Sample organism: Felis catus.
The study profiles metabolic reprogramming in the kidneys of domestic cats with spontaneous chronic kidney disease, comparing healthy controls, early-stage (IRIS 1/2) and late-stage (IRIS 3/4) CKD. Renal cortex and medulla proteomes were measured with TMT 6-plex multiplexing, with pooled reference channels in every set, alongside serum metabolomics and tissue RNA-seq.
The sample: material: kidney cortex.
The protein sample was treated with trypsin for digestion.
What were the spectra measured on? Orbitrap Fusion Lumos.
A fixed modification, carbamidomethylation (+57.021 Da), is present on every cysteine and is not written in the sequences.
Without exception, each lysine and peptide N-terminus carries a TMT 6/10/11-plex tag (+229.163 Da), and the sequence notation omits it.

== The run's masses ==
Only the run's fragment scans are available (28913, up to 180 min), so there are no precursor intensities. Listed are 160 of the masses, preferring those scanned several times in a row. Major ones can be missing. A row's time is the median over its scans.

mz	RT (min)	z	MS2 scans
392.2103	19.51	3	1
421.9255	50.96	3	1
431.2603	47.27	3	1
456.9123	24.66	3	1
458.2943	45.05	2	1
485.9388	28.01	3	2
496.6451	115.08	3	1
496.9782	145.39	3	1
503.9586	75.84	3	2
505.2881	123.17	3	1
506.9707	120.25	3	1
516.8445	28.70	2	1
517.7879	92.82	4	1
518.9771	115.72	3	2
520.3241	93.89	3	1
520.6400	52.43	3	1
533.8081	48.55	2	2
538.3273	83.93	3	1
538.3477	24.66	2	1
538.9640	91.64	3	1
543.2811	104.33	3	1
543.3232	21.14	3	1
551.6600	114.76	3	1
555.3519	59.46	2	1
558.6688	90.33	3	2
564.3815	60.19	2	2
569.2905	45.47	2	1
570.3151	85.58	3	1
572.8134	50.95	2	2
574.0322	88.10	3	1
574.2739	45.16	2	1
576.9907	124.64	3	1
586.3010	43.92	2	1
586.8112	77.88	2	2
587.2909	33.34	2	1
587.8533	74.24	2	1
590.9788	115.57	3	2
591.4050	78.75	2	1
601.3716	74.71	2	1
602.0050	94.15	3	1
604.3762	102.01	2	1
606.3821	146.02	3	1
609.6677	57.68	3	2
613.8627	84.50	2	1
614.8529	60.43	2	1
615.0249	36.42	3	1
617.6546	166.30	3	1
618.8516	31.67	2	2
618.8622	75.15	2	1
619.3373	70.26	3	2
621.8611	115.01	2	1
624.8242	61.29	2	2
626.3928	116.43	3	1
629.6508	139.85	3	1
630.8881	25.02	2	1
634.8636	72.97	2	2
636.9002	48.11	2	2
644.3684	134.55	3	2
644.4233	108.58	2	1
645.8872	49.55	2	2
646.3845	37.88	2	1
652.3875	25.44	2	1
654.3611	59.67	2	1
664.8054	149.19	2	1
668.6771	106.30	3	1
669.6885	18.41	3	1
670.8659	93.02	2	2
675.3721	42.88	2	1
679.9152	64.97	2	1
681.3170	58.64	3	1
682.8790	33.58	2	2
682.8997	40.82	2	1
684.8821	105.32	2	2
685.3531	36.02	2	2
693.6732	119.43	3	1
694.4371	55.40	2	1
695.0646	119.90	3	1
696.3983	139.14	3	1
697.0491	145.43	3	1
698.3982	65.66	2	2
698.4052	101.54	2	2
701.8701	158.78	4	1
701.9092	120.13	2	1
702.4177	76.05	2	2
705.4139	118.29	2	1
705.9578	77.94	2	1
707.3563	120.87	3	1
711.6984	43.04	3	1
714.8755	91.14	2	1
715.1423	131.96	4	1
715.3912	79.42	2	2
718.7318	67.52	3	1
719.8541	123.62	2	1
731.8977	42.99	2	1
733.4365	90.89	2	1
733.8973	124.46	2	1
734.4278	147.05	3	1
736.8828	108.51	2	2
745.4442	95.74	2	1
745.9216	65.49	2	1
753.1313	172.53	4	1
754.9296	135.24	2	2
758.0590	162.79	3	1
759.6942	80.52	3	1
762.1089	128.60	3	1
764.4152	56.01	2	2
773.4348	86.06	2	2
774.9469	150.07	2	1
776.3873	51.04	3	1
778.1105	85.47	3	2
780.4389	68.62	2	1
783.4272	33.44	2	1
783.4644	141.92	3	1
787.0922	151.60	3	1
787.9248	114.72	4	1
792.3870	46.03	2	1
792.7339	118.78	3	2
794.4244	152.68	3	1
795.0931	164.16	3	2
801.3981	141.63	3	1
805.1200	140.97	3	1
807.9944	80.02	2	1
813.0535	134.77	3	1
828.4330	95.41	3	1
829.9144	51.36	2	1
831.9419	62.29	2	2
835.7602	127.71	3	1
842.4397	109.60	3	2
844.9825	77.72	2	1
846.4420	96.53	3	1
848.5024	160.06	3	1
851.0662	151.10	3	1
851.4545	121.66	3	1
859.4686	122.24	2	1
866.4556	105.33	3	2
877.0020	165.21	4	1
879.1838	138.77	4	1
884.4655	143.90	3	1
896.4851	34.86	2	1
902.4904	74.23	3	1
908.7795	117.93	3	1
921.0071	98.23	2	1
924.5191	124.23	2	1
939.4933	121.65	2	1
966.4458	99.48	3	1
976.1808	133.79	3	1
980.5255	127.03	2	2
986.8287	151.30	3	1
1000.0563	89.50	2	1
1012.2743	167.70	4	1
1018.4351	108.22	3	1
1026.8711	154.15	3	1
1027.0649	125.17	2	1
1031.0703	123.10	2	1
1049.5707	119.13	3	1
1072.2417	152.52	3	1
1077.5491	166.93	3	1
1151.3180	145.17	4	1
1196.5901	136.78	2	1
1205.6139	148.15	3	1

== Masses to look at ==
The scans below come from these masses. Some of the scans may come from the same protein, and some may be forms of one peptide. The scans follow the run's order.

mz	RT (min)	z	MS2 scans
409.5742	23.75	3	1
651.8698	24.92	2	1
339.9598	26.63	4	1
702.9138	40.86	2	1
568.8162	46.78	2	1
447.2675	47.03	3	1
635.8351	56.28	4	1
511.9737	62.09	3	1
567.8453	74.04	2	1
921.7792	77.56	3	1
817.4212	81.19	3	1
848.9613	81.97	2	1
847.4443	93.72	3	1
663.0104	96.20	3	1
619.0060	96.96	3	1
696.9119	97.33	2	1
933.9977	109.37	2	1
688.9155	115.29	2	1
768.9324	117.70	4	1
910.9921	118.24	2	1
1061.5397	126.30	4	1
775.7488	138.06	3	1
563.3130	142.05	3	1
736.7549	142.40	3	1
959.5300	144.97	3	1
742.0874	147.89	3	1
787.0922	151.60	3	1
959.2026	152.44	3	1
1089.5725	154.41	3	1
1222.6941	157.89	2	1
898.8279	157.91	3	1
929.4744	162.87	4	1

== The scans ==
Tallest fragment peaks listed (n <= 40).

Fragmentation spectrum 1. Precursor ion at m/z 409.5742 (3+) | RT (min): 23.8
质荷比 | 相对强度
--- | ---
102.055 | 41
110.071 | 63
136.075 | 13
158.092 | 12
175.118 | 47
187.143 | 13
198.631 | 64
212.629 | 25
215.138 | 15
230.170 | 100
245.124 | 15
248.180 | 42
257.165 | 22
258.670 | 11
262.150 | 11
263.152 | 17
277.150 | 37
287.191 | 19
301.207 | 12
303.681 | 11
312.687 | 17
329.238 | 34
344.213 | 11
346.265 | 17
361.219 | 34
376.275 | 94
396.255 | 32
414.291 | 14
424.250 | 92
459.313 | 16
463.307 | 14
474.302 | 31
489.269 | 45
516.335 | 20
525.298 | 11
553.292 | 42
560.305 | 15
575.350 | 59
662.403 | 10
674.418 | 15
Leading candidate: GHEVTLVSR
Conf.: confident, 99%
Alternatives: none found
Peak identities: 102.06 [E immonium], 110.07 [H immonium], 158.09 [y1-NH3], 175.12 [y1], 187.14 [internal-TL-CO], 212.63 [b2(2+)], 215.14 [internal-TL], 230.17 [cleaved tag], 245.12 [y2-NH3], 262.15 [y2], 277.15 [b3(2+)], 287.19 [b1], 361.22 [y3], 396.26 [a2], 424.25 [b2], 474.30 [y4], 525.30 [a3], 553.29 [b3], 575.35 [y5], 674.42 [y6]

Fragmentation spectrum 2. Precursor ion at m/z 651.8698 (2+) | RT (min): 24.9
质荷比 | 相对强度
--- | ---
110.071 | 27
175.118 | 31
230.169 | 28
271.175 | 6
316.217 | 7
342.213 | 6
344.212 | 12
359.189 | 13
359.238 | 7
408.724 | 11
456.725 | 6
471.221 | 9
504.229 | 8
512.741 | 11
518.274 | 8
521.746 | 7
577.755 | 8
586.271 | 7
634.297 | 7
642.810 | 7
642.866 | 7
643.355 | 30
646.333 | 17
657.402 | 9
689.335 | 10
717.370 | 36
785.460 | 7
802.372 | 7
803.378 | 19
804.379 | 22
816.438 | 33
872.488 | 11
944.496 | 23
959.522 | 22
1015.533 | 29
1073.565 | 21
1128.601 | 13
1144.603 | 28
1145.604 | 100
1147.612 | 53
Leading candidate: NSSQAVQAIR
Conf.: confident, 99%
Alternatives: none found
Peak identities: 175.12 [y1], 230.17 [cleaved tag], 271.18 [y2-NH3], 316.22 [a1], 342.21 [y3-NH3], 344.21 [b1], 359.24 [y3], 518.27 [b3], 642.87 [p-H2O(2+)], 643.36 [p-NH3(2+)], 646.33 [b4], 657.40 [y6], 717.37 [b5], 785.46 [y7], 816.44 [b6], 872.49 [y8], 944.50 [b7], 959.52 [y9], 1015.53 [b8]

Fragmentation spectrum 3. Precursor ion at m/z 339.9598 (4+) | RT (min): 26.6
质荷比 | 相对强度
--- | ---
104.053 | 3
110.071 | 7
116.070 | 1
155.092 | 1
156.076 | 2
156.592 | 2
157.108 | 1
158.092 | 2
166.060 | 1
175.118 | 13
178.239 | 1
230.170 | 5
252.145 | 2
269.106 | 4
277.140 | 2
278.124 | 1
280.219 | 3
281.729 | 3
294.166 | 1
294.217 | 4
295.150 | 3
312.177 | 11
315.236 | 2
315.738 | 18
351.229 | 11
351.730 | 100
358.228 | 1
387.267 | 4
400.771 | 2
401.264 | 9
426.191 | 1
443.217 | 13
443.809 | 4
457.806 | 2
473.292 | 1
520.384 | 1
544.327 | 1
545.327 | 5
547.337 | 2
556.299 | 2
Leading candidate: KDVLMHR
Conf.: confident, 99%
Alternatives: none found
Peak identities: 104.05 [M immonium], 110.07 [H immonium], 156.59 [y2(2+)], 157.11 [y1-H2O], 158.09 [y1-NH3], 175.12 [y1], 230.17 [cleaved tag], 269.11 [internal-MH], 294.17 [y2-H2O], 294.22 [b1(2+)], 295.15 [y2-NH3], 312.18 [y2], 351.73 [b2(2+)], 401.26 [b3(2+)], 426.19 [y3-NH3], 443.22 [y3], 457.81 [b4(2+)], 556.30 [y4]

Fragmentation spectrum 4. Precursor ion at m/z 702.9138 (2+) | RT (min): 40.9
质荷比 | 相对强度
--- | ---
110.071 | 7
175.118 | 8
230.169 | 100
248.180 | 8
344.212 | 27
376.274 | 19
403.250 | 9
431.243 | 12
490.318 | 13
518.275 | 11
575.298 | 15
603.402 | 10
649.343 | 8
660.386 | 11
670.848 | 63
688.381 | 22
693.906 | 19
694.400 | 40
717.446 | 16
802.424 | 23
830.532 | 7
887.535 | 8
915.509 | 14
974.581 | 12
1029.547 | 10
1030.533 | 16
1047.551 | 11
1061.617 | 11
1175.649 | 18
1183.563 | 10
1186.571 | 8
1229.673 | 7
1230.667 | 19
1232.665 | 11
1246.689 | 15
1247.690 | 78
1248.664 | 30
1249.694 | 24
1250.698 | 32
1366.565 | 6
Leading candidate: NSSGLNLNK
Conf.: confident, 99%
Alternatives: none found
Peak identities: 230.17 [cleaved tag], 344.21 [b1], 376.27 [y1], 403.25 [a2], 431.24 [b2], 490.32 [y2], 518.28 [b3], 575.30 [b4], 603.40 [y3], 660.39 [a5], 688.38 [b5], 693.91 [p-H2O(2+)], 694.40 [p-NH3(2+)], 717.45 [y4], 802.42 [b6], 830.53 [y5], 915.51 [b7], 974.58 [y7], 1029.55 [b8], 1061.62 [y8]

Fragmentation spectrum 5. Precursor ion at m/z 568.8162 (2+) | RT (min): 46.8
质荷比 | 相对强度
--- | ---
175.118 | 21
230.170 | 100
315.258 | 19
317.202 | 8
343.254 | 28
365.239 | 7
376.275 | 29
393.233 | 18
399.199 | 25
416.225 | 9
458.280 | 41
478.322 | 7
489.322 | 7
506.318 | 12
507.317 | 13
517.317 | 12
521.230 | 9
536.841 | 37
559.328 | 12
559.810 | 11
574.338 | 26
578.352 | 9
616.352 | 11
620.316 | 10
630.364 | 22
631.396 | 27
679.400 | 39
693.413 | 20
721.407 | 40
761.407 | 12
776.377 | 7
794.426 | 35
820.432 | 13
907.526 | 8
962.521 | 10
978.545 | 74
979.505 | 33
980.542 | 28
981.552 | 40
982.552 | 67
Leading candidate: SSLGFPGSR
Conf.: confident, 99%
Alternatives: none found
Peak identities: 175.12 [y1], 230.17 [cleaved tag], 317.20 [b1], 399.20 [y4-NH3], 416.23 [y4], 489.32 [a3], 517.32 [b3], 559.81 [p-H2O(2+)], 574.34 [b4], 620.32 [y6], 693.41 [a5], 721.41 [b5], 820.43 [y8], 962.52 [b8]

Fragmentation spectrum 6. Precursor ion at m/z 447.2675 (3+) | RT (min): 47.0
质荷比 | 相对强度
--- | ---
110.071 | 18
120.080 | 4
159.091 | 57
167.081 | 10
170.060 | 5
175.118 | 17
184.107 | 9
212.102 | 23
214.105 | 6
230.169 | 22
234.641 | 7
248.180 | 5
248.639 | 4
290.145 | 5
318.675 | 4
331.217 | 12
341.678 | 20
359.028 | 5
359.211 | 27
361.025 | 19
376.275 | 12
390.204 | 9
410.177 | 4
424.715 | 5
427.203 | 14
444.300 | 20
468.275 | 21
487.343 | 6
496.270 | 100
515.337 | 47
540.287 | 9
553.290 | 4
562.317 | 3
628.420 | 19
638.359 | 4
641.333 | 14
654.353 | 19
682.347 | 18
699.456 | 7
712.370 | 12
Leading candidate: TLALATLHDR
Conf.: confident, 99%
Alternatives: none found
Peak identities: 110.07 [H immonium], 175.12 [y1], 214.11 [y3(2+)], 230.17 [cleaved tag], 290.15 [y2], 331.22 [b1], 410.18 [y3-NH3], 427.20 [y3], 444.30 [b2], 487.34 [a3], 515.34 [b3], 540.29 [y4], 628.42 [b4], 641.33 [y5], 699.46 [b5], 712.37 [y6]

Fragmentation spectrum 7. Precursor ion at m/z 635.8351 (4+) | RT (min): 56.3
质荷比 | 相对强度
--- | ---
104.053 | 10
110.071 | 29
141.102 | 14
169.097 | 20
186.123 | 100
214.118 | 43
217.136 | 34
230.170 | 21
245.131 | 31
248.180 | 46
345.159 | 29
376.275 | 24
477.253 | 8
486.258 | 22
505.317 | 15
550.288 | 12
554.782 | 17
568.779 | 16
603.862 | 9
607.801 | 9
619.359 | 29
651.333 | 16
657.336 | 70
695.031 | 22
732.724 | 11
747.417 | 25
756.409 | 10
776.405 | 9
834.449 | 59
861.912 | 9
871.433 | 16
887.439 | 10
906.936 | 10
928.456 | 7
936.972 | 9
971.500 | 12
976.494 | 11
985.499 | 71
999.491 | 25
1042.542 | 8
Leading candidate: NVMLLPVGSADDGAHSQNEK
Conf.: fairly confident, 90%
Alternatives: none found
Peak identities: 104.05 [M immonium], 110.07 [H immonium], 230.17 [cleaved tag], 376.28 [y1], 477.25 [y6-H2O(2+)], 486.26 [y6(2+)], 505.32 [y2], 550.29 [y8(2+)], 607.80 [y9(2+)], 619.36 [y3], 747.42 [y4], 834.45 [y5], 861.91 [y15-H2O(2+)], 971.50 [y6], 1042.54 [y7]

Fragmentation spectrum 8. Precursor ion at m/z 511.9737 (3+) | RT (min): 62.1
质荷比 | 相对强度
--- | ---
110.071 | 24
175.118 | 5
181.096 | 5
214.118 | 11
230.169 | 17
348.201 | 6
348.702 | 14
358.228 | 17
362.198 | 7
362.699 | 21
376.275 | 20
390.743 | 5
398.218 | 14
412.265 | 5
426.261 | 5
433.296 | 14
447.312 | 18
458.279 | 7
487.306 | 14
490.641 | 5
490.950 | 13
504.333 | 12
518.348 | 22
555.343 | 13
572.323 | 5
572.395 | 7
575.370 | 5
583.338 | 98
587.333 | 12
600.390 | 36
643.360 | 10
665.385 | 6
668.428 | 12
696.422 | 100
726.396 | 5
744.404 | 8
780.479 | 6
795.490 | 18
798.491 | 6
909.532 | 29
Leading candidate: TVGLPTAM[+15.9949]AAK
Conf.: confident, 99%
Alternatives: none found
Peak identities: 230.17 [cleaved tag], 376.28 [y1], 447.31 [y2], 487.31 [b3], 490.64 [p-CH4SO(3+)], 518.35 [y3], 572.40 [a4], 600.39 [b4], 665.39 [y4], 780.48 [b6-H2O], 798.49 [b6]

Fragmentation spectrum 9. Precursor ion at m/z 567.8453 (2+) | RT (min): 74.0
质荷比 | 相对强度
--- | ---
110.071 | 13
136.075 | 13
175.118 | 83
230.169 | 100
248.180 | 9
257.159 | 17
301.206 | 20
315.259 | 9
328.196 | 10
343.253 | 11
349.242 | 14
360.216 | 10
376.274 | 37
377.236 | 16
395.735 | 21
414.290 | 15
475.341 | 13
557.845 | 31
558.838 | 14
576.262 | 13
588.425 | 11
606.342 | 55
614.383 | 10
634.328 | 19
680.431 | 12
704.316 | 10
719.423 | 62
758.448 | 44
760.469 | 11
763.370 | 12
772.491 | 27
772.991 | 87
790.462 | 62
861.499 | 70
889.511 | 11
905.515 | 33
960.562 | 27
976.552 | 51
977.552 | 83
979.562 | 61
Leading candidate: FGTAIAAVR
Conf.: confident, 99%
Alternatives: none found
Peak identities: 175.12 [y1], 230.17 [cleaved tag], 257.16 [y2-NH3], 328.20 [y3-NH3], 349.24 [a1], 377.24 [b1], 558.84 [p-H2O(2+)], 606.34 [b4], 719.42 [b5], 758.45 [y8], 790.46 [b6], 861.50 [b7], 960.56 [b8]

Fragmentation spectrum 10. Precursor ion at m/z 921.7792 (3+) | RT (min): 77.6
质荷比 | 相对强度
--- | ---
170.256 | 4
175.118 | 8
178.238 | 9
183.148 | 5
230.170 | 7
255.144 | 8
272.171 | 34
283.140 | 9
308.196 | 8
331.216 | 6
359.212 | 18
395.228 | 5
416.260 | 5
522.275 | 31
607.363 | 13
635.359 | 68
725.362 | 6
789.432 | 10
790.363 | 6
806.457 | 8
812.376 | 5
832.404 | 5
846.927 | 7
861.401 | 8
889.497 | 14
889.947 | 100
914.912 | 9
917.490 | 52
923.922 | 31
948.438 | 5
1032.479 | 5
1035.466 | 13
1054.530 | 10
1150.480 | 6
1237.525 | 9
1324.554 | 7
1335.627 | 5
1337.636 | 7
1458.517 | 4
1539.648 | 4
Leading candidate: EYIPGQPPLSQSSDSSATNSSEPR
Conf.: confident, 99%
Alternatives: none found
Peak identities: 175.12 [y1], 230.17 [cleaved tag], 255.14 [y2-NH3], 272.17 [y2], 283.14 [internal-PGQ], 308.20 [internal-PPL], 331.22 [a1], 359.21 [b1], 395.23 [internal-PPLS], 522.28 [b2], 607.36 [a3], 635.36 [b3], 789.43 [b5], 790.36 [y7], 861.40 [y8], 889.50 [a6], 914.91 [y18-H2O(2+)], 917.49 [b6], 923.92 [y18(2+)], 948.44 [y9], 1035.47 [y10], 1237.53 [y12], 1324.55 [y13], 1539.65 [y15]

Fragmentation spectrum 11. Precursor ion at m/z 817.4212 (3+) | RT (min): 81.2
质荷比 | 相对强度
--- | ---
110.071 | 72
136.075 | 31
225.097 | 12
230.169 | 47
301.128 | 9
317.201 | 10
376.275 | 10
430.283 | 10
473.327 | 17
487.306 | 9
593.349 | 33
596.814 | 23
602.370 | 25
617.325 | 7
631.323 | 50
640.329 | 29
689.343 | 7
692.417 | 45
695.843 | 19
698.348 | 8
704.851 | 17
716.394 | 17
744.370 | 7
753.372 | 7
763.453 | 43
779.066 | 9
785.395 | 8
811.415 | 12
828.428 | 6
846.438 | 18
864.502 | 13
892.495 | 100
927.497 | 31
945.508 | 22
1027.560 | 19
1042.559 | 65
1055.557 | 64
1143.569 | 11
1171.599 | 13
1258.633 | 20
Leading candidate: SLYVAEYHSEPVEDEKP
Conf.: confident, 99%
Alternatives: none found
Peak identities: 110.07 [H immonium], 136.08 [Y immonium], 225.10 [internal-HS], 230.17 [cleaved tag], 301.13 [internal-YH], 317.20 [b1], 430.28 [b2], 473.33 [y2], 487.31 [internal-EK], 593.35 [b3], 596.81 [b8(2+)], 602.37 [y3], 631.32 [b9-H2O(2+)], 640.33 [b9(2+)], 689.34 [y10-H2O(2+)], 692.42 [b4], 695.84 [b10-H2O(2+)], 698.35 [y10(2+)], 704.85 [b10(2+)], 744.37 [b11-H2O(2+)], 753.37 [b11(2+)], 763.45 [b5], 811.42 [p-H2O(3+)], 828.43 [y5-H2O], 846.44 [y5], 864.50 [a6], 892.50 [b6], 927.50 [y6-H2O], 945.51 [y6], 1027.56 [a7], 1042.56 [y7], 1055.56 [b7], 1171.60 [y8], 1258.63 [y9]

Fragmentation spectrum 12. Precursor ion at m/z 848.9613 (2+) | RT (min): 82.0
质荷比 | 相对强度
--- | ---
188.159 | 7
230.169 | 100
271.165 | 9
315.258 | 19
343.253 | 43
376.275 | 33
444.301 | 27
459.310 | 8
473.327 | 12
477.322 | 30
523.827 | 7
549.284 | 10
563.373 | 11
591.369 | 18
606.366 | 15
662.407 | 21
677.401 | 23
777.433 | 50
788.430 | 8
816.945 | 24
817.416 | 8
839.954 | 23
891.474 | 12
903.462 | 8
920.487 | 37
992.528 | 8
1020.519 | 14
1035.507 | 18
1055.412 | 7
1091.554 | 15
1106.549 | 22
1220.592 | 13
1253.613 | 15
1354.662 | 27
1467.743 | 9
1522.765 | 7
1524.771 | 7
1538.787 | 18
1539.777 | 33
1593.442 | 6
Leading candidate: LTFADNEAETK
Conf.: confident, 99%
Alternatives: none found
Peak identities: 230.17 [cleaved tag], 315.26 [a1], 343.25 [b1], 376.28 [y1], 444.30 [b2], 459.31 [y2-H2O], 477.32 [y2], 563.37 [a3], 591.37 [b3], 606.37 [y3], 662.41 [b4], 677.40 [y4], 777.43 [b5], 788.43 [y5-H2O], 839.95 [p-H2O(2+)], 891.47 [b6], 903.46 [y6-NH3], 920.49 [y6], 992.53 [a7], 1020.52 [b7], 1035.51 [y7], 1091.55 [b8], 1106.55 [y8], 1220.59 [b9], 1253.61 [y9], 1354.66 [y10]

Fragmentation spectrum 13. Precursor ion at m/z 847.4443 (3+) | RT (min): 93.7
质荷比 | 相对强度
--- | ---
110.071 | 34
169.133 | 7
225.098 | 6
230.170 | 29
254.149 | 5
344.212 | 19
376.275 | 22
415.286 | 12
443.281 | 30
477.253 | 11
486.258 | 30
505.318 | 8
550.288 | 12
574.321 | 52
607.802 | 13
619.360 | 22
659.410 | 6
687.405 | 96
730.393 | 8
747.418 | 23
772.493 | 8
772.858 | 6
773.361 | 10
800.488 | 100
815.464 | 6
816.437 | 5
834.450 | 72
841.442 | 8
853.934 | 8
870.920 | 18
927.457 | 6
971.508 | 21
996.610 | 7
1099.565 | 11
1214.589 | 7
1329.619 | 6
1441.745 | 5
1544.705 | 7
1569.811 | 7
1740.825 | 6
Same neutral mass as scan 7, in a different charge state, but 37 min later. Shared peaks include scan 7's y2, y3, y4, y5, y6, y6(2+), y8(2+) and y9(2+).
Leading candidate: NVMLLPVGSADDGAHSQNEK
Conf.: confident, 99%
Alternatives: none found
Peak identities: 110.07 [H immonium], 225.10 [internal-HS], 230.17 [cleaved tag], 254.15 [internal-PVG], 344.21 [b1], 376.28 [y1], 415.29 [a2], 443.28 [b2], 477.25 [y6-H2O(2+)], 486.26 [y6(2+)], 505.32 [y2], 550.29 [y8(2+)], 574.32 [b3], 607.80 [y9(2+)], 619.36 [y3], 659.41 [a4], 687.41 [b4], 730.39 [y4-NH3], 747.42 [y4], 772.49 [a5], 772.86 [y13(2+)], 773.36 [y13(2+)+i], 800.49 [b5], 816.44 [y5-H2O], 834.45 [y5], 841.44 [p-H2O(3+)], 853.93 [b15(2+)], 870.92 [y15(2+)], 927.46 [y16(2+)], 971.51 [y6], 996.61 [b7], 1099.57 [y8], 1214.59 [y9], 1329.62 [y10], 1441.75 [b12], 1544.71 [y13], 1569.81 [b14], 1740.83 [y15]

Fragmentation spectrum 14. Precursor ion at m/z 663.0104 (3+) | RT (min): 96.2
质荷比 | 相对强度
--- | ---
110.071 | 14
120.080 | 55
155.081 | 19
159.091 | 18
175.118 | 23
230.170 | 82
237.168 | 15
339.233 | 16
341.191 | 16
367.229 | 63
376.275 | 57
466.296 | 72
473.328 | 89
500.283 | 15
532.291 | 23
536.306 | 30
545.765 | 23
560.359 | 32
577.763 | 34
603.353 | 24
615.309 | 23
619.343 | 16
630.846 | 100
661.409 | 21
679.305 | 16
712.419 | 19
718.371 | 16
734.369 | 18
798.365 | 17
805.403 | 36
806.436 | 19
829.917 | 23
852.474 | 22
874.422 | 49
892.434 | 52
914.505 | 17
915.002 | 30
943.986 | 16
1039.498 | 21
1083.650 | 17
Leading candidate: STNWSSFAESTSPK
Conf.: confident, 99%
Alternatives: none found
Peak identities: 120.08 [F immonium], 159.09 [W immonium], 230.17 [cleaved tag], 237.17 [y2(2+)], 376.28 [y1], 473.33 [y2], 532.29 [b3], 560.36 [y3], 661.41 [y4], 718.37 [b4], 805.40 [b5], 874.42 [b6-H2O], 892.43 [b6], 1039.50 [b7]

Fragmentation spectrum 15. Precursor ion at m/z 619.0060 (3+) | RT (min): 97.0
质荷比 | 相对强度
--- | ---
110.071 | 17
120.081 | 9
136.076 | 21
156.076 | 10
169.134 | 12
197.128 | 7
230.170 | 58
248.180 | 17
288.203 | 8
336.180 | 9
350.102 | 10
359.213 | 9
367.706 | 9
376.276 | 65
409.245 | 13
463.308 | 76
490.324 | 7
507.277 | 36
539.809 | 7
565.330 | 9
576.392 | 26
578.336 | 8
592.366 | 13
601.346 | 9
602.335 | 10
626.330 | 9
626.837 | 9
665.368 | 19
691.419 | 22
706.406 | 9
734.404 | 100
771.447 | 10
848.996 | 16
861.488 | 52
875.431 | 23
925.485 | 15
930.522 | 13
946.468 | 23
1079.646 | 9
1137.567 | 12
Leading candidate: YNINPVSM[+15.9949]DISK
Conf.: confident, 99%
Alternatives: none found
Peak identities: 136.08 [Y immonium], 169.13 [internal-PV-CO], 197.13 [internal-PV], 230.17 [cleaved tag], 350.10 [internal-SM[+15.9949]D], 376.28 [y1], 463.31 [y2], 507.28 [b2], 576.39 [y3], 592.37 [a3], 691.42 [y4], 706.41 [a4], 734.40 [b4], 861.49 [y6-CH4SO], 925.49 [y6], 930.52 [b6]

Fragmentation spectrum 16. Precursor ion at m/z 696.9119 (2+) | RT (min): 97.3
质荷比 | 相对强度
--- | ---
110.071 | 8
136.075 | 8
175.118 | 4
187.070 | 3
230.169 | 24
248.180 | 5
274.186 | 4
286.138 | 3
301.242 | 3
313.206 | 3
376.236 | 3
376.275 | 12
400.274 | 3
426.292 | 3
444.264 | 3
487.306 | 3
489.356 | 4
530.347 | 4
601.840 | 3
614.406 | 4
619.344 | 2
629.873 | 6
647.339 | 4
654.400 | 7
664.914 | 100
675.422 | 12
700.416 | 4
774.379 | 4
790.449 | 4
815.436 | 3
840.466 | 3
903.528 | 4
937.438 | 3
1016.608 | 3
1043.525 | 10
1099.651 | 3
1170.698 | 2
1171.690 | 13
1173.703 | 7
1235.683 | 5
Leading candidate: M[+15.9949]LLDGEIK
Conf.: fairly confident, 90%
Alternatives: none found
Peak identities: 230.17 [cleaved tag], 376.28 [y1], 426.29 [b2-CH4SO], 489.36 [y2], 654.40 [b4-CH4SO], 664.91 [p-CH4SO(2+)], 675.42 [y4], 790.45 [y5], 840.47 [b6-CH4SO], 903.53 [y6], 1016.61 [y7]

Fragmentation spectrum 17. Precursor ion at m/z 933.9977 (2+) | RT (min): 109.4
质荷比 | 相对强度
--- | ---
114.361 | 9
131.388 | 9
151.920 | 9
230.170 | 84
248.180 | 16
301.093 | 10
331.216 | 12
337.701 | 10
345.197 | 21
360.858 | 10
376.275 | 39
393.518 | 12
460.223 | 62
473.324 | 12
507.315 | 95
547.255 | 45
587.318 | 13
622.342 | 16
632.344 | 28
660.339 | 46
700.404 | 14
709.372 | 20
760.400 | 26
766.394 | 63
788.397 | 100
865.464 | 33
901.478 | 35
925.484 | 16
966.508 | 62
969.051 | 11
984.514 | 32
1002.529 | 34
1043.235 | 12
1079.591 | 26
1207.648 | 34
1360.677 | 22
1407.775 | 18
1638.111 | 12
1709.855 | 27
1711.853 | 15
Leading candidate: DDSIQITVGSDMK
Conf.: confident, 99%
Alternatives: none found
Peak identities: 230.17 [cleaved tag], 345.20 [b1], 376.28 [y1], 460.22 [b2], 507.32 [y2], 547.26 [b3], 622.34 [y3], 632.34 [a4], 660.34 [b4], 709.37 [y4], 760.40 [a5], 766.39 [y5], 788.40 [b5], 865.46 [y6], 901.48 [b6], 925.48 [p-NH3(2+)], 966.51 [y7], 984.51 [b7-H2O], 1002.53 [b7], 1079.59 [y8], 1207.65 [y9], 1360.68 [b11], 1407.78 [y11]

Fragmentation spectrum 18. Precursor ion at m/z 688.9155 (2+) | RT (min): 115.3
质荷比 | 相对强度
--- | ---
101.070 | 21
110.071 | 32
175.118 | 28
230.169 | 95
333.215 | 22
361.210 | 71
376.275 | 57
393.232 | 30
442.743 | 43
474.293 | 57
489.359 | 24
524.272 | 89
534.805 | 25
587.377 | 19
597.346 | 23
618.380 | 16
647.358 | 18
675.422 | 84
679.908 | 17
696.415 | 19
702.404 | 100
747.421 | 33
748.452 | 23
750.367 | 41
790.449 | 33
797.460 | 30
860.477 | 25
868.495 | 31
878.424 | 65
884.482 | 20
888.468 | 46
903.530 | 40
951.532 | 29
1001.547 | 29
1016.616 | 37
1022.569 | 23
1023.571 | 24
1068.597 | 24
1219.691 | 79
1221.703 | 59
Against scan 16, the neutral mass is about 15.99 Da lighter. The peaks in common include that scan's y1, y2, y4, y5, y6 and y7.
Leading candidate: MLLDGEIK
Conf.: confident, 99%
Alternatives: none found
Peak identities: 230.17 [cleaved tag], 333.22 [a1], 361.21 [b1], 376.28 [y1], 474.29 [b2], 489.36 [y2], 587.38 [b3], 675.42 [y4], 679.91 [p-H2O(2+)], 702.40 [b4], 790.45 [y5], 860.48 [a6], 888.47 [b6], 903.53 [y6], 1001.55 [b7], 1016.62 [y7]
Another precursor seems to contribute: YM[+15.9949]PEQVAMATVTALHR, charge 3, m/z 688.36; its peaks: 175.12 [y1], 597.35 [y5], 696.42 [y6], 797.46 [y7], 868.50 [y8]

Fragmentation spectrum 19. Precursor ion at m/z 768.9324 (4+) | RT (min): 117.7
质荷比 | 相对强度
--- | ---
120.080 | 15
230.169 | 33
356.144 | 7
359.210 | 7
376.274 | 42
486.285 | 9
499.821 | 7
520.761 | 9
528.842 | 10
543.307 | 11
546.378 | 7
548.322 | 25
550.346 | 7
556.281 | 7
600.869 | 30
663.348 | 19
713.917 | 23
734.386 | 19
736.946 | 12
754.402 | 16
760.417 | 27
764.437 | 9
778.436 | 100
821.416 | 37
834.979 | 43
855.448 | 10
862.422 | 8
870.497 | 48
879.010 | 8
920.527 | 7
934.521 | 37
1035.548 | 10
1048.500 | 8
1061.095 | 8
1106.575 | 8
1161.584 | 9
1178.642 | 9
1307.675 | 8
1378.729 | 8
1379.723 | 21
Leading candidate: no reliable match

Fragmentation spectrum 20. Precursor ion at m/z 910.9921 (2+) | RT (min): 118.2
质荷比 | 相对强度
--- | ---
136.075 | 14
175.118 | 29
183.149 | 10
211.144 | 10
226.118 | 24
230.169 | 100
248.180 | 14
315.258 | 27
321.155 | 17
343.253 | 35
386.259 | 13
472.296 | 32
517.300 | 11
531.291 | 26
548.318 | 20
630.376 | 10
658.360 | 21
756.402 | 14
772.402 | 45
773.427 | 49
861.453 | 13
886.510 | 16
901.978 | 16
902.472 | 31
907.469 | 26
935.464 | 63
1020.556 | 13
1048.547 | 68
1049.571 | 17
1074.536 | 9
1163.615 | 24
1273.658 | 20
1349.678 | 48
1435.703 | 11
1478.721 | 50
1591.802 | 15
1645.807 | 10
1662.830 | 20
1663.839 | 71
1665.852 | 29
Leading candidate: IEGENYLPQPIYR
Conf.: confident, 99%
Alternatives: none found
Peak identities: 136.08 [Y immonium], 175.12 [y1], 183.15 [internal-LP-CO], 211.14 [internal-LP], 226.12 [internal-PQ], 230.17 [cleaved tag], 315.26 [a1], 321.16 [y2-NH3], 343.25 [b1], 472.30 [b2], 531.29 [y4-NH3], 548.32 [y4], 658.36 [b4], 756.40 [y6-NH3], 772.40 [b5], 773.43 [y6], 886.51 [y7], 901.98 [p-H2O(2+)], 902.47 [p-NH3(2+)], 907.47 [a6], 935.46 [b6], 1020.56 [a7], 1048.55 [b7], 1049.57 [y8], 1163.62 [y9], 1273.66 [b9], 1349.68 [y11], 1478.72 [y12]

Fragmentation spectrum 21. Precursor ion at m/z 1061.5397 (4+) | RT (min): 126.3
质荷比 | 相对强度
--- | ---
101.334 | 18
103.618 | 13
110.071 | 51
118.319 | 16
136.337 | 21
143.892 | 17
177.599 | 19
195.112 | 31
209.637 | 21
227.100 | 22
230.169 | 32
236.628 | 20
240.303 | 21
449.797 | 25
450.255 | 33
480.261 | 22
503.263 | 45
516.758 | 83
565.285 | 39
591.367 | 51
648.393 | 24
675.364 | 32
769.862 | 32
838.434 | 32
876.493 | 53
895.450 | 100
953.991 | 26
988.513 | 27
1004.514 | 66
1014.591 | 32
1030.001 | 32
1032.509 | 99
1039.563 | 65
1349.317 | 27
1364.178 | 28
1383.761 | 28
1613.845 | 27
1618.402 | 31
Leading candidate: YGPQYGHPPPPPPPPEYGPHADSPVLMVYGLDQSK
Conf.: fairly confident, 90%
Alternatives: none found
Peak identities: 110.07 [H immonium], 195.11 [internal-PP], 227.10 [internal-PE], 230.17 [cleaved tag], 450.26 [b2], 516.76 [b7(2+)], 565.29 [b8(2+)], 591.37 [y3], 675.36 [b4], 838.43 [b5], 876.49 [y6], 895.45 [b6], 1004.51 [a7], 1032.51 [b7], 1039.56 [y7]

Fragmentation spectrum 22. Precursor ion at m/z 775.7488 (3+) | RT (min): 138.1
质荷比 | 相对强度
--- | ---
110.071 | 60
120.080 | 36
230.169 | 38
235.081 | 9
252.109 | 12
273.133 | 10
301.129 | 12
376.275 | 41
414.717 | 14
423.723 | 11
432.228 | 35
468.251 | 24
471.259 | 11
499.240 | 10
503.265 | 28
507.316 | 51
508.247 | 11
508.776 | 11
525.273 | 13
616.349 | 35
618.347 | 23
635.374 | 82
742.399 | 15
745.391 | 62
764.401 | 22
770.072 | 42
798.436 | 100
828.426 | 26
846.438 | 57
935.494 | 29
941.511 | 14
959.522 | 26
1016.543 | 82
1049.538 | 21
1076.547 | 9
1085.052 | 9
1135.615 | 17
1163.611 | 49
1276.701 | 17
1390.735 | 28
Leading candidate: SDALETLGFLNHYQMK
Conf.: confident, 99%
Alternatives: none found
Peak identities: 110.07 [H immonium], 120.08 [F immonium], 230.17 [cleaved tag], 252.11 [internal-NH], 273.13 [internal-HY-CO], 301.13 [internal-HY], 376.28 [y1], 432.23 [b2], 468.25 [y5(2+)], 503.27 [b3], 507.32 [y2], 525.27 [y6(2+)], 616.35 [b4], 618.35 [y3-NH3], 635.37 [y3], 745.39 [b5], 764.40 [b12(2+)], 770.07 [p-NH3(3+)], 798.44 [y4], 828.43 [b6-H2O], 846.44 [b6], 935.49 [y5], 941.51 [b7-H2O], 959.52 [b7], 1016.54 [b8], 1049.54 [y6], 1135.62 [a9], 1163.61 [b9], 1276.70 [b10], 1390.74 [b11]

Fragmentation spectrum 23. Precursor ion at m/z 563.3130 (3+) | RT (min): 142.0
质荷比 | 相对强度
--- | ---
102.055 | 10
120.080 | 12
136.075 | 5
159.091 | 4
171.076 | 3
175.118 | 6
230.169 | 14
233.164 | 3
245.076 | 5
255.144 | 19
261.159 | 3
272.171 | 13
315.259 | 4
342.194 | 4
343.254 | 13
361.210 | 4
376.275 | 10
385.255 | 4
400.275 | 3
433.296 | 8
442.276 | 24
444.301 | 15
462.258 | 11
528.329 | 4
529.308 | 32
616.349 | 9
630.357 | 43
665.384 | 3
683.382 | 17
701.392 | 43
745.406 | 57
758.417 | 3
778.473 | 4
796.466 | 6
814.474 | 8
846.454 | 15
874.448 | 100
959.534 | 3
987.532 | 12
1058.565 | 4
Leading candidate: ITWDELATSGLPR
Conf.: confident, 99%
Alternatives: none found
Peak identities: 102.06 [E immonium], 159.09 [W immonium], 175.12 [y1], 230.17 [cleaved tag], 245.08 [internal-DE], 255.14 [y2-NH3], 272.17 [y2], 315.26 [a1], 342.19 [y7-H2O(2+)], 343.25 [b1], 385.26 [y3], 442.28 [y4], 444.30 [b2], 529.31 [y5], 630.36 [y6], 683.38 [y7-H2O], 701.39 [y7], 745.41 [b4], 796.47 [y8-H2O], 814.47 [y8], 846.45 [a5], 874.45 [b5], 959.53 [a6], 987.53 [b6], 1058.57 [b7]

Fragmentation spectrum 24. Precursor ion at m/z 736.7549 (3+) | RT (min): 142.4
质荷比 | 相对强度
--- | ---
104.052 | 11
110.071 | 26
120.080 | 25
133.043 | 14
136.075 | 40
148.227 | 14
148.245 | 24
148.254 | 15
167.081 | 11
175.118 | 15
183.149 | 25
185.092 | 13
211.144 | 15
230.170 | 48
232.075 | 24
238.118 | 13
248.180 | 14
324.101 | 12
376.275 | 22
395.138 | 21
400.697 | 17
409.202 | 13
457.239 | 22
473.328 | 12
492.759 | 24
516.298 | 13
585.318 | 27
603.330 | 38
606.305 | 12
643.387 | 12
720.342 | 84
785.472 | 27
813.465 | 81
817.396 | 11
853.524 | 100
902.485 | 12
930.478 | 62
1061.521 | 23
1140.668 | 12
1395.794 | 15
Leading candidate: AGSASPIPSASSLPLAALNVR
Conf.: fairly confident, 90%
Alternatives: none found
Peak identities: 175.12 [y1], 230.17 [cleaved tag], 516.30 [b4], 585.32 [b5-H2O], 603.33 [b5], 643.39 [y6], 785.47 [a7], 813.47 [b7], 853.52 [y8], 1140.67 [y11], 1395.79 [y14]

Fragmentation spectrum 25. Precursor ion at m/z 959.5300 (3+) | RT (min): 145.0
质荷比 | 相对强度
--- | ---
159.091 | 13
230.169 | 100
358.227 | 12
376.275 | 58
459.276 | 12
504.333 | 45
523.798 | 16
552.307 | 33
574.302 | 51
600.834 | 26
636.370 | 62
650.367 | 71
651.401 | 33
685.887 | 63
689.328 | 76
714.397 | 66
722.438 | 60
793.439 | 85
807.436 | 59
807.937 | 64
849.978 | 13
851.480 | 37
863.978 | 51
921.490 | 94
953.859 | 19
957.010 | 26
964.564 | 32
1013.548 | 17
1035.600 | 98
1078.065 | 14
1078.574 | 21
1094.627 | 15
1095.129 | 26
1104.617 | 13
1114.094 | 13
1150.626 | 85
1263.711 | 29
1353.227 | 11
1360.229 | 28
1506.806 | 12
Leading candidate: GATDDKGPVAGWLN[+0.9840]ALEAFQK
Conf.: confident, 99%
Alternatives: none found
Peak identities: 159.09 [W immonium], 230.17 [cleaved tag], 358.23 [b2], 376.28 [y1], 459.28 [b3], 504.33 [y2], 523.80 [b6(2+)], 552.31 [b7(2+)], 574.30 [b4], 600.83 [b8(2+)], 650.37 [b9(2+)], 651.40 [y3], 685.89 [b10(2+)], 689.33 [b5], 714.40 [b11(2+)], 722.44 [y4], 807.44 [b12(2+)], 807.94 [b12(2+)+i], 851.48 [y5], 863.98 [b13(2+)], 921.49 [b14(2+)], 953.86 [p-NH3(3+)], 957.01 [b15(2+)], 964.56 [y6], 1013.55 [b16(2+)], 1035.60 [y7], 1078.07 [b17(2+)], 1078.57 [b17(2+)+i], 1094.63 [y16(2+)], 1095.13 [y16(2+)+i], 1150.63 [y8], 1263.71 [y9], 1506.81 [y11]

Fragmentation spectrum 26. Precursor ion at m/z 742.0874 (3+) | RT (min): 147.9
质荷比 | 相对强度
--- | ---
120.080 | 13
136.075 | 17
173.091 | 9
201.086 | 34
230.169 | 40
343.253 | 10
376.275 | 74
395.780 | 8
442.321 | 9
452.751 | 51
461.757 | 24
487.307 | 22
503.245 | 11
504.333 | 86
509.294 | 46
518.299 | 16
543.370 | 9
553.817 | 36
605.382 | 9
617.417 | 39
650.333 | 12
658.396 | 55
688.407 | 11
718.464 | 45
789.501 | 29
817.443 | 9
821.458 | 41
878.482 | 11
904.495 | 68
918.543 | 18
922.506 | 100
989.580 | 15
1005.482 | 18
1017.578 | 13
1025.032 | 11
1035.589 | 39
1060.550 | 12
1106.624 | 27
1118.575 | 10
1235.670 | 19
Leading candidate: IVTDYTLAEAEATLQK
Conf.: confident, 99%
Alternatives: none found
Peak identities: 136.08 [Y immonium], 173.09 [internal-AT], 201.09 [internal-AE], 230.17 [cleaved tag], 343.25 [b1], 376.28 [y1], 442.32 [b2], 487.31 [y2-NH3], 504.33 [y2], 543.37 [b3], 617.42 [y3], 658.40 [b4], 718.46 [y4], 789.50 [y5], 821.46 [b5], 904.50 [b6-H2O], 918.54 [y6], 922.51 [b6], 989.58 [y7], 1017.58 [b7-H2O], 1035.59 [b7], 1106.62 [b8], 1235.67 [b9]

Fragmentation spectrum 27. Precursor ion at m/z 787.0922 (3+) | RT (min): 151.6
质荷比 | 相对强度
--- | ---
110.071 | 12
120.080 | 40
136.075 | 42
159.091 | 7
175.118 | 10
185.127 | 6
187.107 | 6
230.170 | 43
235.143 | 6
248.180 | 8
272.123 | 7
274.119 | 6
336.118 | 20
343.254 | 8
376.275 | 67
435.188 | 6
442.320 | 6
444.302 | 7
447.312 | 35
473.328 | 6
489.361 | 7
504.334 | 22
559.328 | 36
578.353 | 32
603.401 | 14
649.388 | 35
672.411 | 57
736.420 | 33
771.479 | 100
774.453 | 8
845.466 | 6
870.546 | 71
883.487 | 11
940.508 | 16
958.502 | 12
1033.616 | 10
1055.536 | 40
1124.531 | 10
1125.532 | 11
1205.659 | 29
Leading candidate: TIDLVVYGDVN[+0.9840]GFSAMAK
Conf.: confident, 99%
Alternatives: none found
Peak identities: 120.08 [F immonium], 136.08 [Y immonium], 230.17 [cleaved tag], 272.12 [internal-GDV], 336.12 [internal-YGD], 376.28 [y1], 435.19 [internal-VYGD], 444.30 [b2], 447.31 [y2], 559.33 [b3], 578.35 [y3], 649.39 [y4], 672.41 [b4], 736.42 [y5], 771.48 [b5], 870.55 [b6], 883.49 [y6], 940.51 [y7], 1033.62 [b7], 1055.54 [y8], 1205.66 [b9]

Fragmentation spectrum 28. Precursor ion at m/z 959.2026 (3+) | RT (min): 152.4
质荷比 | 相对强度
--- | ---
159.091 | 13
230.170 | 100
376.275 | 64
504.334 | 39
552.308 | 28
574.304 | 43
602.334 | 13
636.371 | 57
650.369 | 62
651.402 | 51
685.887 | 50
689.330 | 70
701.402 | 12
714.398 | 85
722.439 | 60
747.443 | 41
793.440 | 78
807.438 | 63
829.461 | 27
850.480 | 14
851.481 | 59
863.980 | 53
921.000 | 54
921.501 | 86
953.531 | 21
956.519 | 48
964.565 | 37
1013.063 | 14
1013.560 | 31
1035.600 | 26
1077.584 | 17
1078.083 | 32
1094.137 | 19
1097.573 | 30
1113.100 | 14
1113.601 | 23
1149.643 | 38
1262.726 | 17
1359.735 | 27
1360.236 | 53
Compared with scan 25, the neutral mass is about 0.98 Da lighter. The peaks in common include scan 25's b13(2+), y1, y2, y3, y4, y5, y6 and y7. Shifted by that mass, divided by the ion's charge: that scan's b14(2+) to 921.00, b15(2+) to 956.52, b16(2+) to 1013.06, b17(2+) to 1077.58, y8 to 1149.64.
Leading candidate: GATDDKGPVAGWLNALEAFQK
Conf.: confident, 99%
Alternatives: none found
Peak identities: 159.09 [W immonium], 230.17 [cleaved tag], 376.28 [y1], 504.33 [y2], 552.31 [b7(2+)], 574.30 [b4], 650.37 [b9(2+)], 651.40 [y3], 685.89 [b10(2+)], 689.33 [b5], 714.40 [b11(2+)], 722.44 [y4], 807.44 [b12(2+)], 829.46 [y13-H2O(2+)], 851.48 [y5], 863.98 [b13(2+)], 921.00 [b14(2+)], 921.50 [b14(2+)+i], 953.53 [p-NH3(3+)], 956.52 [b15(2+)], 964.57 [y6], 1013.06 [b16(2+)], 1013.56 [b16(2+)+i], 1035.60 [y7], 1077.58 [b17(2+)], 1078.08 [b17(2+)+i], 1094.14 [y16(2+)], 1113.10 [b18(2+)], 1113.60 [b18(2+)+i], 1149.64 [y8], 1262.73 [y9]

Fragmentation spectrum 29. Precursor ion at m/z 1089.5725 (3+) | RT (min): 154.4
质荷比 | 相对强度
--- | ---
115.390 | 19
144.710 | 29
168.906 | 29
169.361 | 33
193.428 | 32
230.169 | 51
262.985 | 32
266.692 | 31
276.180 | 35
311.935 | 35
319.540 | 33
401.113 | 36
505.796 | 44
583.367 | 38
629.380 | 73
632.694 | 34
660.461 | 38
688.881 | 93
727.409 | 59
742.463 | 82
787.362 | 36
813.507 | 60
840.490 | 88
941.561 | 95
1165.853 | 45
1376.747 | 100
Leading candidate: LGGTALAQCFSQLGEQPPNLDLPENLVR
Conf.: fairly confident, 90%
Alternatives: none found
Peak identities: 230.17 [cleaved tag], 629.38 [b5], 688.88 [y12(2+)], 727.41 [y6], 742.46 [b6], 813.51 [b7], 840.49 [y7], 941.56 [b8], 1376.75 [y12]

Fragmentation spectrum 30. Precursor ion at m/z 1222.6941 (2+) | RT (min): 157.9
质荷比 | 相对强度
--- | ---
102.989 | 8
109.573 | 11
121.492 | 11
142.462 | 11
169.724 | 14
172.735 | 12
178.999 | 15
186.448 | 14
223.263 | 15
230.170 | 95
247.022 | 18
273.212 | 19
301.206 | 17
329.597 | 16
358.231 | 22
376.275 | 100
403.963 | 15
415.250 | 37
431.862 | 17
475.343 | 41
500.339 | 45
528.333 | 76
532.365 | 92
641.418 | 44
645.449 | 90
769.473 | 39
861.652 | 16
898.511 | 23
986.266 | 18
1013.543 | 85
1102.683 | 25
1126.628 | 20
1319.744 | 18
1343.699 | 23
Leading candidate: AGGILQEDISEACLILGVK
Conf.: confident, 99%
Alternatives: none found
Peak identities: 230.17 [cleaved tag], 273.21 [a1], 301.21 [b1], 358.23 [b2], 376.28 [y1], 415.25 [b3], 475.34 [y2], 500.34 [a4], 528.33 [b4], 532.37 [y3], 641.42 [b5], 645.45 [y4], 769.47 [b6], 898.51 [b7], 1013.54 [b8], 1102.68 [y8], 1126.63 [b9]

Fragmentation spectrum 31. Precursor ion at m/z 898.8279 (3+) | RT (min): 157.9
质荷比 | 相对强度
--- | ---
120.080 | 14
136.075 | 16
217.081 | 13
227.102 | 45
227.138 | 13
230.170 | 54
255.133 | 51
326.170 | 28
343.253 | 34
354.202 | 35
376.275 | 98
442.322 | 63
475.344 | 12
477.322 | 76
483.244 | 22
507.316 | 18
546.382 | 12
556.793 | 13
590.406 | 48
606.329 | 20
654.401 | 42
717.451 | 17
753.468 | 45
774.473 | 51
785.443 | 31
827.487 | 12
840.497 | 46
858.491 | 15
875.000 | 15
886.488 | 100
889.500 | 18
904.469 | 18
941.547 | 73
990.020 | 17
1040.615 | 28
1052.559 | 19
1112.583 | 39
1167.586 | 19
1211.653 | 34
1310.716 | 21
Leading candidate: LVPN[+0.9840]MTPEVVSEQVTSYLTK
Conf.: confident, 98%
Alternatives: none found
Peak identities: 136.08 [Y immonium], 217.08 [internal-SE], 227.10 [internal-PE], 230.17 [cleaved tag], 326.17 [internal-PEV], 343.25 [b1], 376.28 [y1], 442.32 [b2], 477.32 [y2], 590.41 [y3], 654.40 [b4], 753.47 [y4], 785.44 [b5], 840.50 [y5], 858.49 [a6], 886.49 [b6], 941.55 [y6], 1040.62 [y7], 1112.58 [b8], 1211.65 [b9], 1310.72 [b10]

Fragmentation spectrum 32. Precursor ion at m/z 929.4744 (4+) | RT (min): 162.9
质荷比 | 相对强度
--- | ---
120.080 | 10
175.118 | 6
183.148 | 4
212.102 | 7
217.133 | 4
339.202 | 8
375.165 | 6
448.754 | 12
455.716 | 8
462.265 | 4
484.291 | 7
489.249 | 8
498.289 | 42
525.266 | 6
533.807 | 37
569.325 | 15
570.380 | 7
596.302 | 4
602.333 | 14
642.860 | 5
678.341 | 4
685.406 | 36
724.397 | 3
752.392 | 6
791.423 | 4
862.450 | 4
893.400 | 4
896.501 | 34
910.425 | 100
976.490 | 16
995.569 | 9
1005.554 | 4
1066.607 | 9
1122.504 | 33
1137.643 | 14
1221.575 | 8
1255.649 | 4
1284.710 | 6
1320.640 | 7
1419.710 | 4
Leading candidate: VLQDPNVAAFMVEPIQGEAGVVVPDPGYMMGVR
Conf.: fairly confident, 90%
Alternatives: none found
Peak identities: 120.08 [F immonium], 175.12 [y1], 212.10 [internal-PN], 339.20 [internal-PIQ], 455.72 [y8(2+)], 525.27 [internal-PIQGE], 570.38 [b3], 596.30 [internal-PIQGEA], 685.41 [b4], 893.40 [y8-NH3], 896.50 [b6], 910.43 [y8], 995.57 [b7], 1066.61 [b8], 1122.50 [y10], 1137.64 [b9], 1221.58 [y11], 1284.71 [b10], 1320.64 [y12], 1419.71 [y13]

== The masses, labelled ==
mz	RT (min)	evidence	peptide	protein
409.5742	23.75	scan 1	GHEVTLVSR	SDR39U1
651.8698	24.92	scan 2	NSSQAVQAIR	AASS
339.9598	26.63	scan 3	KDVLMHR	CNDP2
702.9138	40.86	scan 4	NSSGLNLNK	Glutathione-disulfide reductase (A0ABI7YTM7)
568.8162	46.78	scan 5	SSLGFPGSR	USH1C
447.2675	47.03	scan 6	TLALATLHDR	PFAS
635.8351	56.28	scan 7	NVMLLPVGSADDGAHSQNEK	CNDP2
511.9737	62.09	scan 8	TVGLPTAM[+15.9949]AAK	AASS
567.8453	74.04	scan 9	FGTAIAAVR	ITGA1
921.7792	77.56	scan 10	EYIPGQPPLSQSSDSSATNSSEPR	EPRS1
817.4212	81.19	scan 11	SLYVAEYHSEPVEDEKP	DDX6
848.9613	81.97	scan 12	LTFADNEAETK	EPRS1
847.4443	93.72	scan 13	NVMLLPVGSADDGAHSQNEK	CNDP2
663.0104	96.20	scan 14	STNWSSFAESTSPK	LIMA1
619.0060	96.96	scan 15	YNINPVSM[+15.9949]DISK	AASS
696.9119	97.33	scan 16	M[+15.9949]LLDGEIK	AASS
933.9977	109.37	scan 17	DDSIQITVGSDMK	AASS
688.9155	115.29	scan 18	MLLDGEIK	AASS
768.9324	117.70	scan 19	unassigned	-
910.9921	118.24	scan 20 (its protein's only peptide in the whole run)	IEGENYLPQPIYR	SELENOT (rests on one peptide)
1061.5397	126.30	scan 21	YGPQYGHPPPPPPPPEYGPHADSPVLMVYGLDQSK	HNRNPL
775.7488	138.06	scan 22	SDALETLGFLNHYQMK	HNRNPL
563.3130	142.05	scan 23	ITWDELATSGLPR	SDR39U1
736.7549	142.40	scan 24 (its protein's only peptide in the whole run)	AGSASPIPSASSLPLAALNVR	MYD88 (rests on one peptide)
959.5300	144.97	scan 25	GATDDKGPVAGWLN[+0.9840]ALEAFQK	CNDP2
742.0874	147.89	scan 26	IVTDYTLAEAEATLQK	USH1C
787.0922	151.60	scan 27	TIDLVVYGDVN[+0.9840]GFSAMAK	AASS
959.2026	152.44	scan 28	GATDDKGPVAGWLNALEAFQK	CNDP2
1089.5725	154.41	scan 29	LGGTALAQCFSQLGEQPPNLDLPENLVR	PFAS
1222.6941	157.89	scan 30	AGGILQEDISEACLILGVK	AASS
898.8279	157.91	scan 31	LVPN[+0.9840]MTPEVVSEQVTSYLTK	CNDP2
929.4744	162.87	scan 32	VLQDPNVAAFMVEPIQGEAGVVVPDPGYMMGVR	OAT

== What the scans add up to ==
- Scans 1 and 23: 2 peptides of Short chain dehydrogenase/reductase family 39U member 1 (SDR39U1, A0ABI7Y8B1). These scans cover residues 24-32 and 39-51 of its 294 residues.
- Scans 2, 8, 15, 16, 17, 18, 27 and 30: 7 peptides of Saccharopine dehydrogenase (NAD(+), L-glutamate-forming) (AASS, A0ABI7W0N0). These scans cover residues 148-166, 263-272, 575-587, 597-608 and 928-964 of its 999 residues.
- Scans 3, 7, 13, 25, 28 and 31: 4 peptides of Cytosolic non-specific dipeptidase (CNDP2, A0ABI7X4T6). These scans cover residues 129-149, 302-308, 344-363 and 431-450 of its 475 residues.
- Scans 5 and 26: 2 peptides of PDZ domain-containing protein (USH1C, A0ABI7XVH8). These scans cover residues 197-205 and 566-581 of its 608 residues.
- Scans 6 and 29: 2 peptides of phosphoribosylformylglycinamidine synthase (PFAS, A0ABI8AJN8). These scans cover residues 139-148 and 861-888 of its 1336 residues.
- Scans 10 and 12: 2 peptides of Glutamate--tRNA ligase (EPRS1, A0ABI7W2Q3). These scans cover residues 877-900 and 1396-1406 of its 1576 residues.
- Scans 21 and 22: 2 peptides of RRM domain-containing protein (HNRNPL, A0ABI8AAC1). These scans cover residues 395-429 and 589-604 of its 625 residues.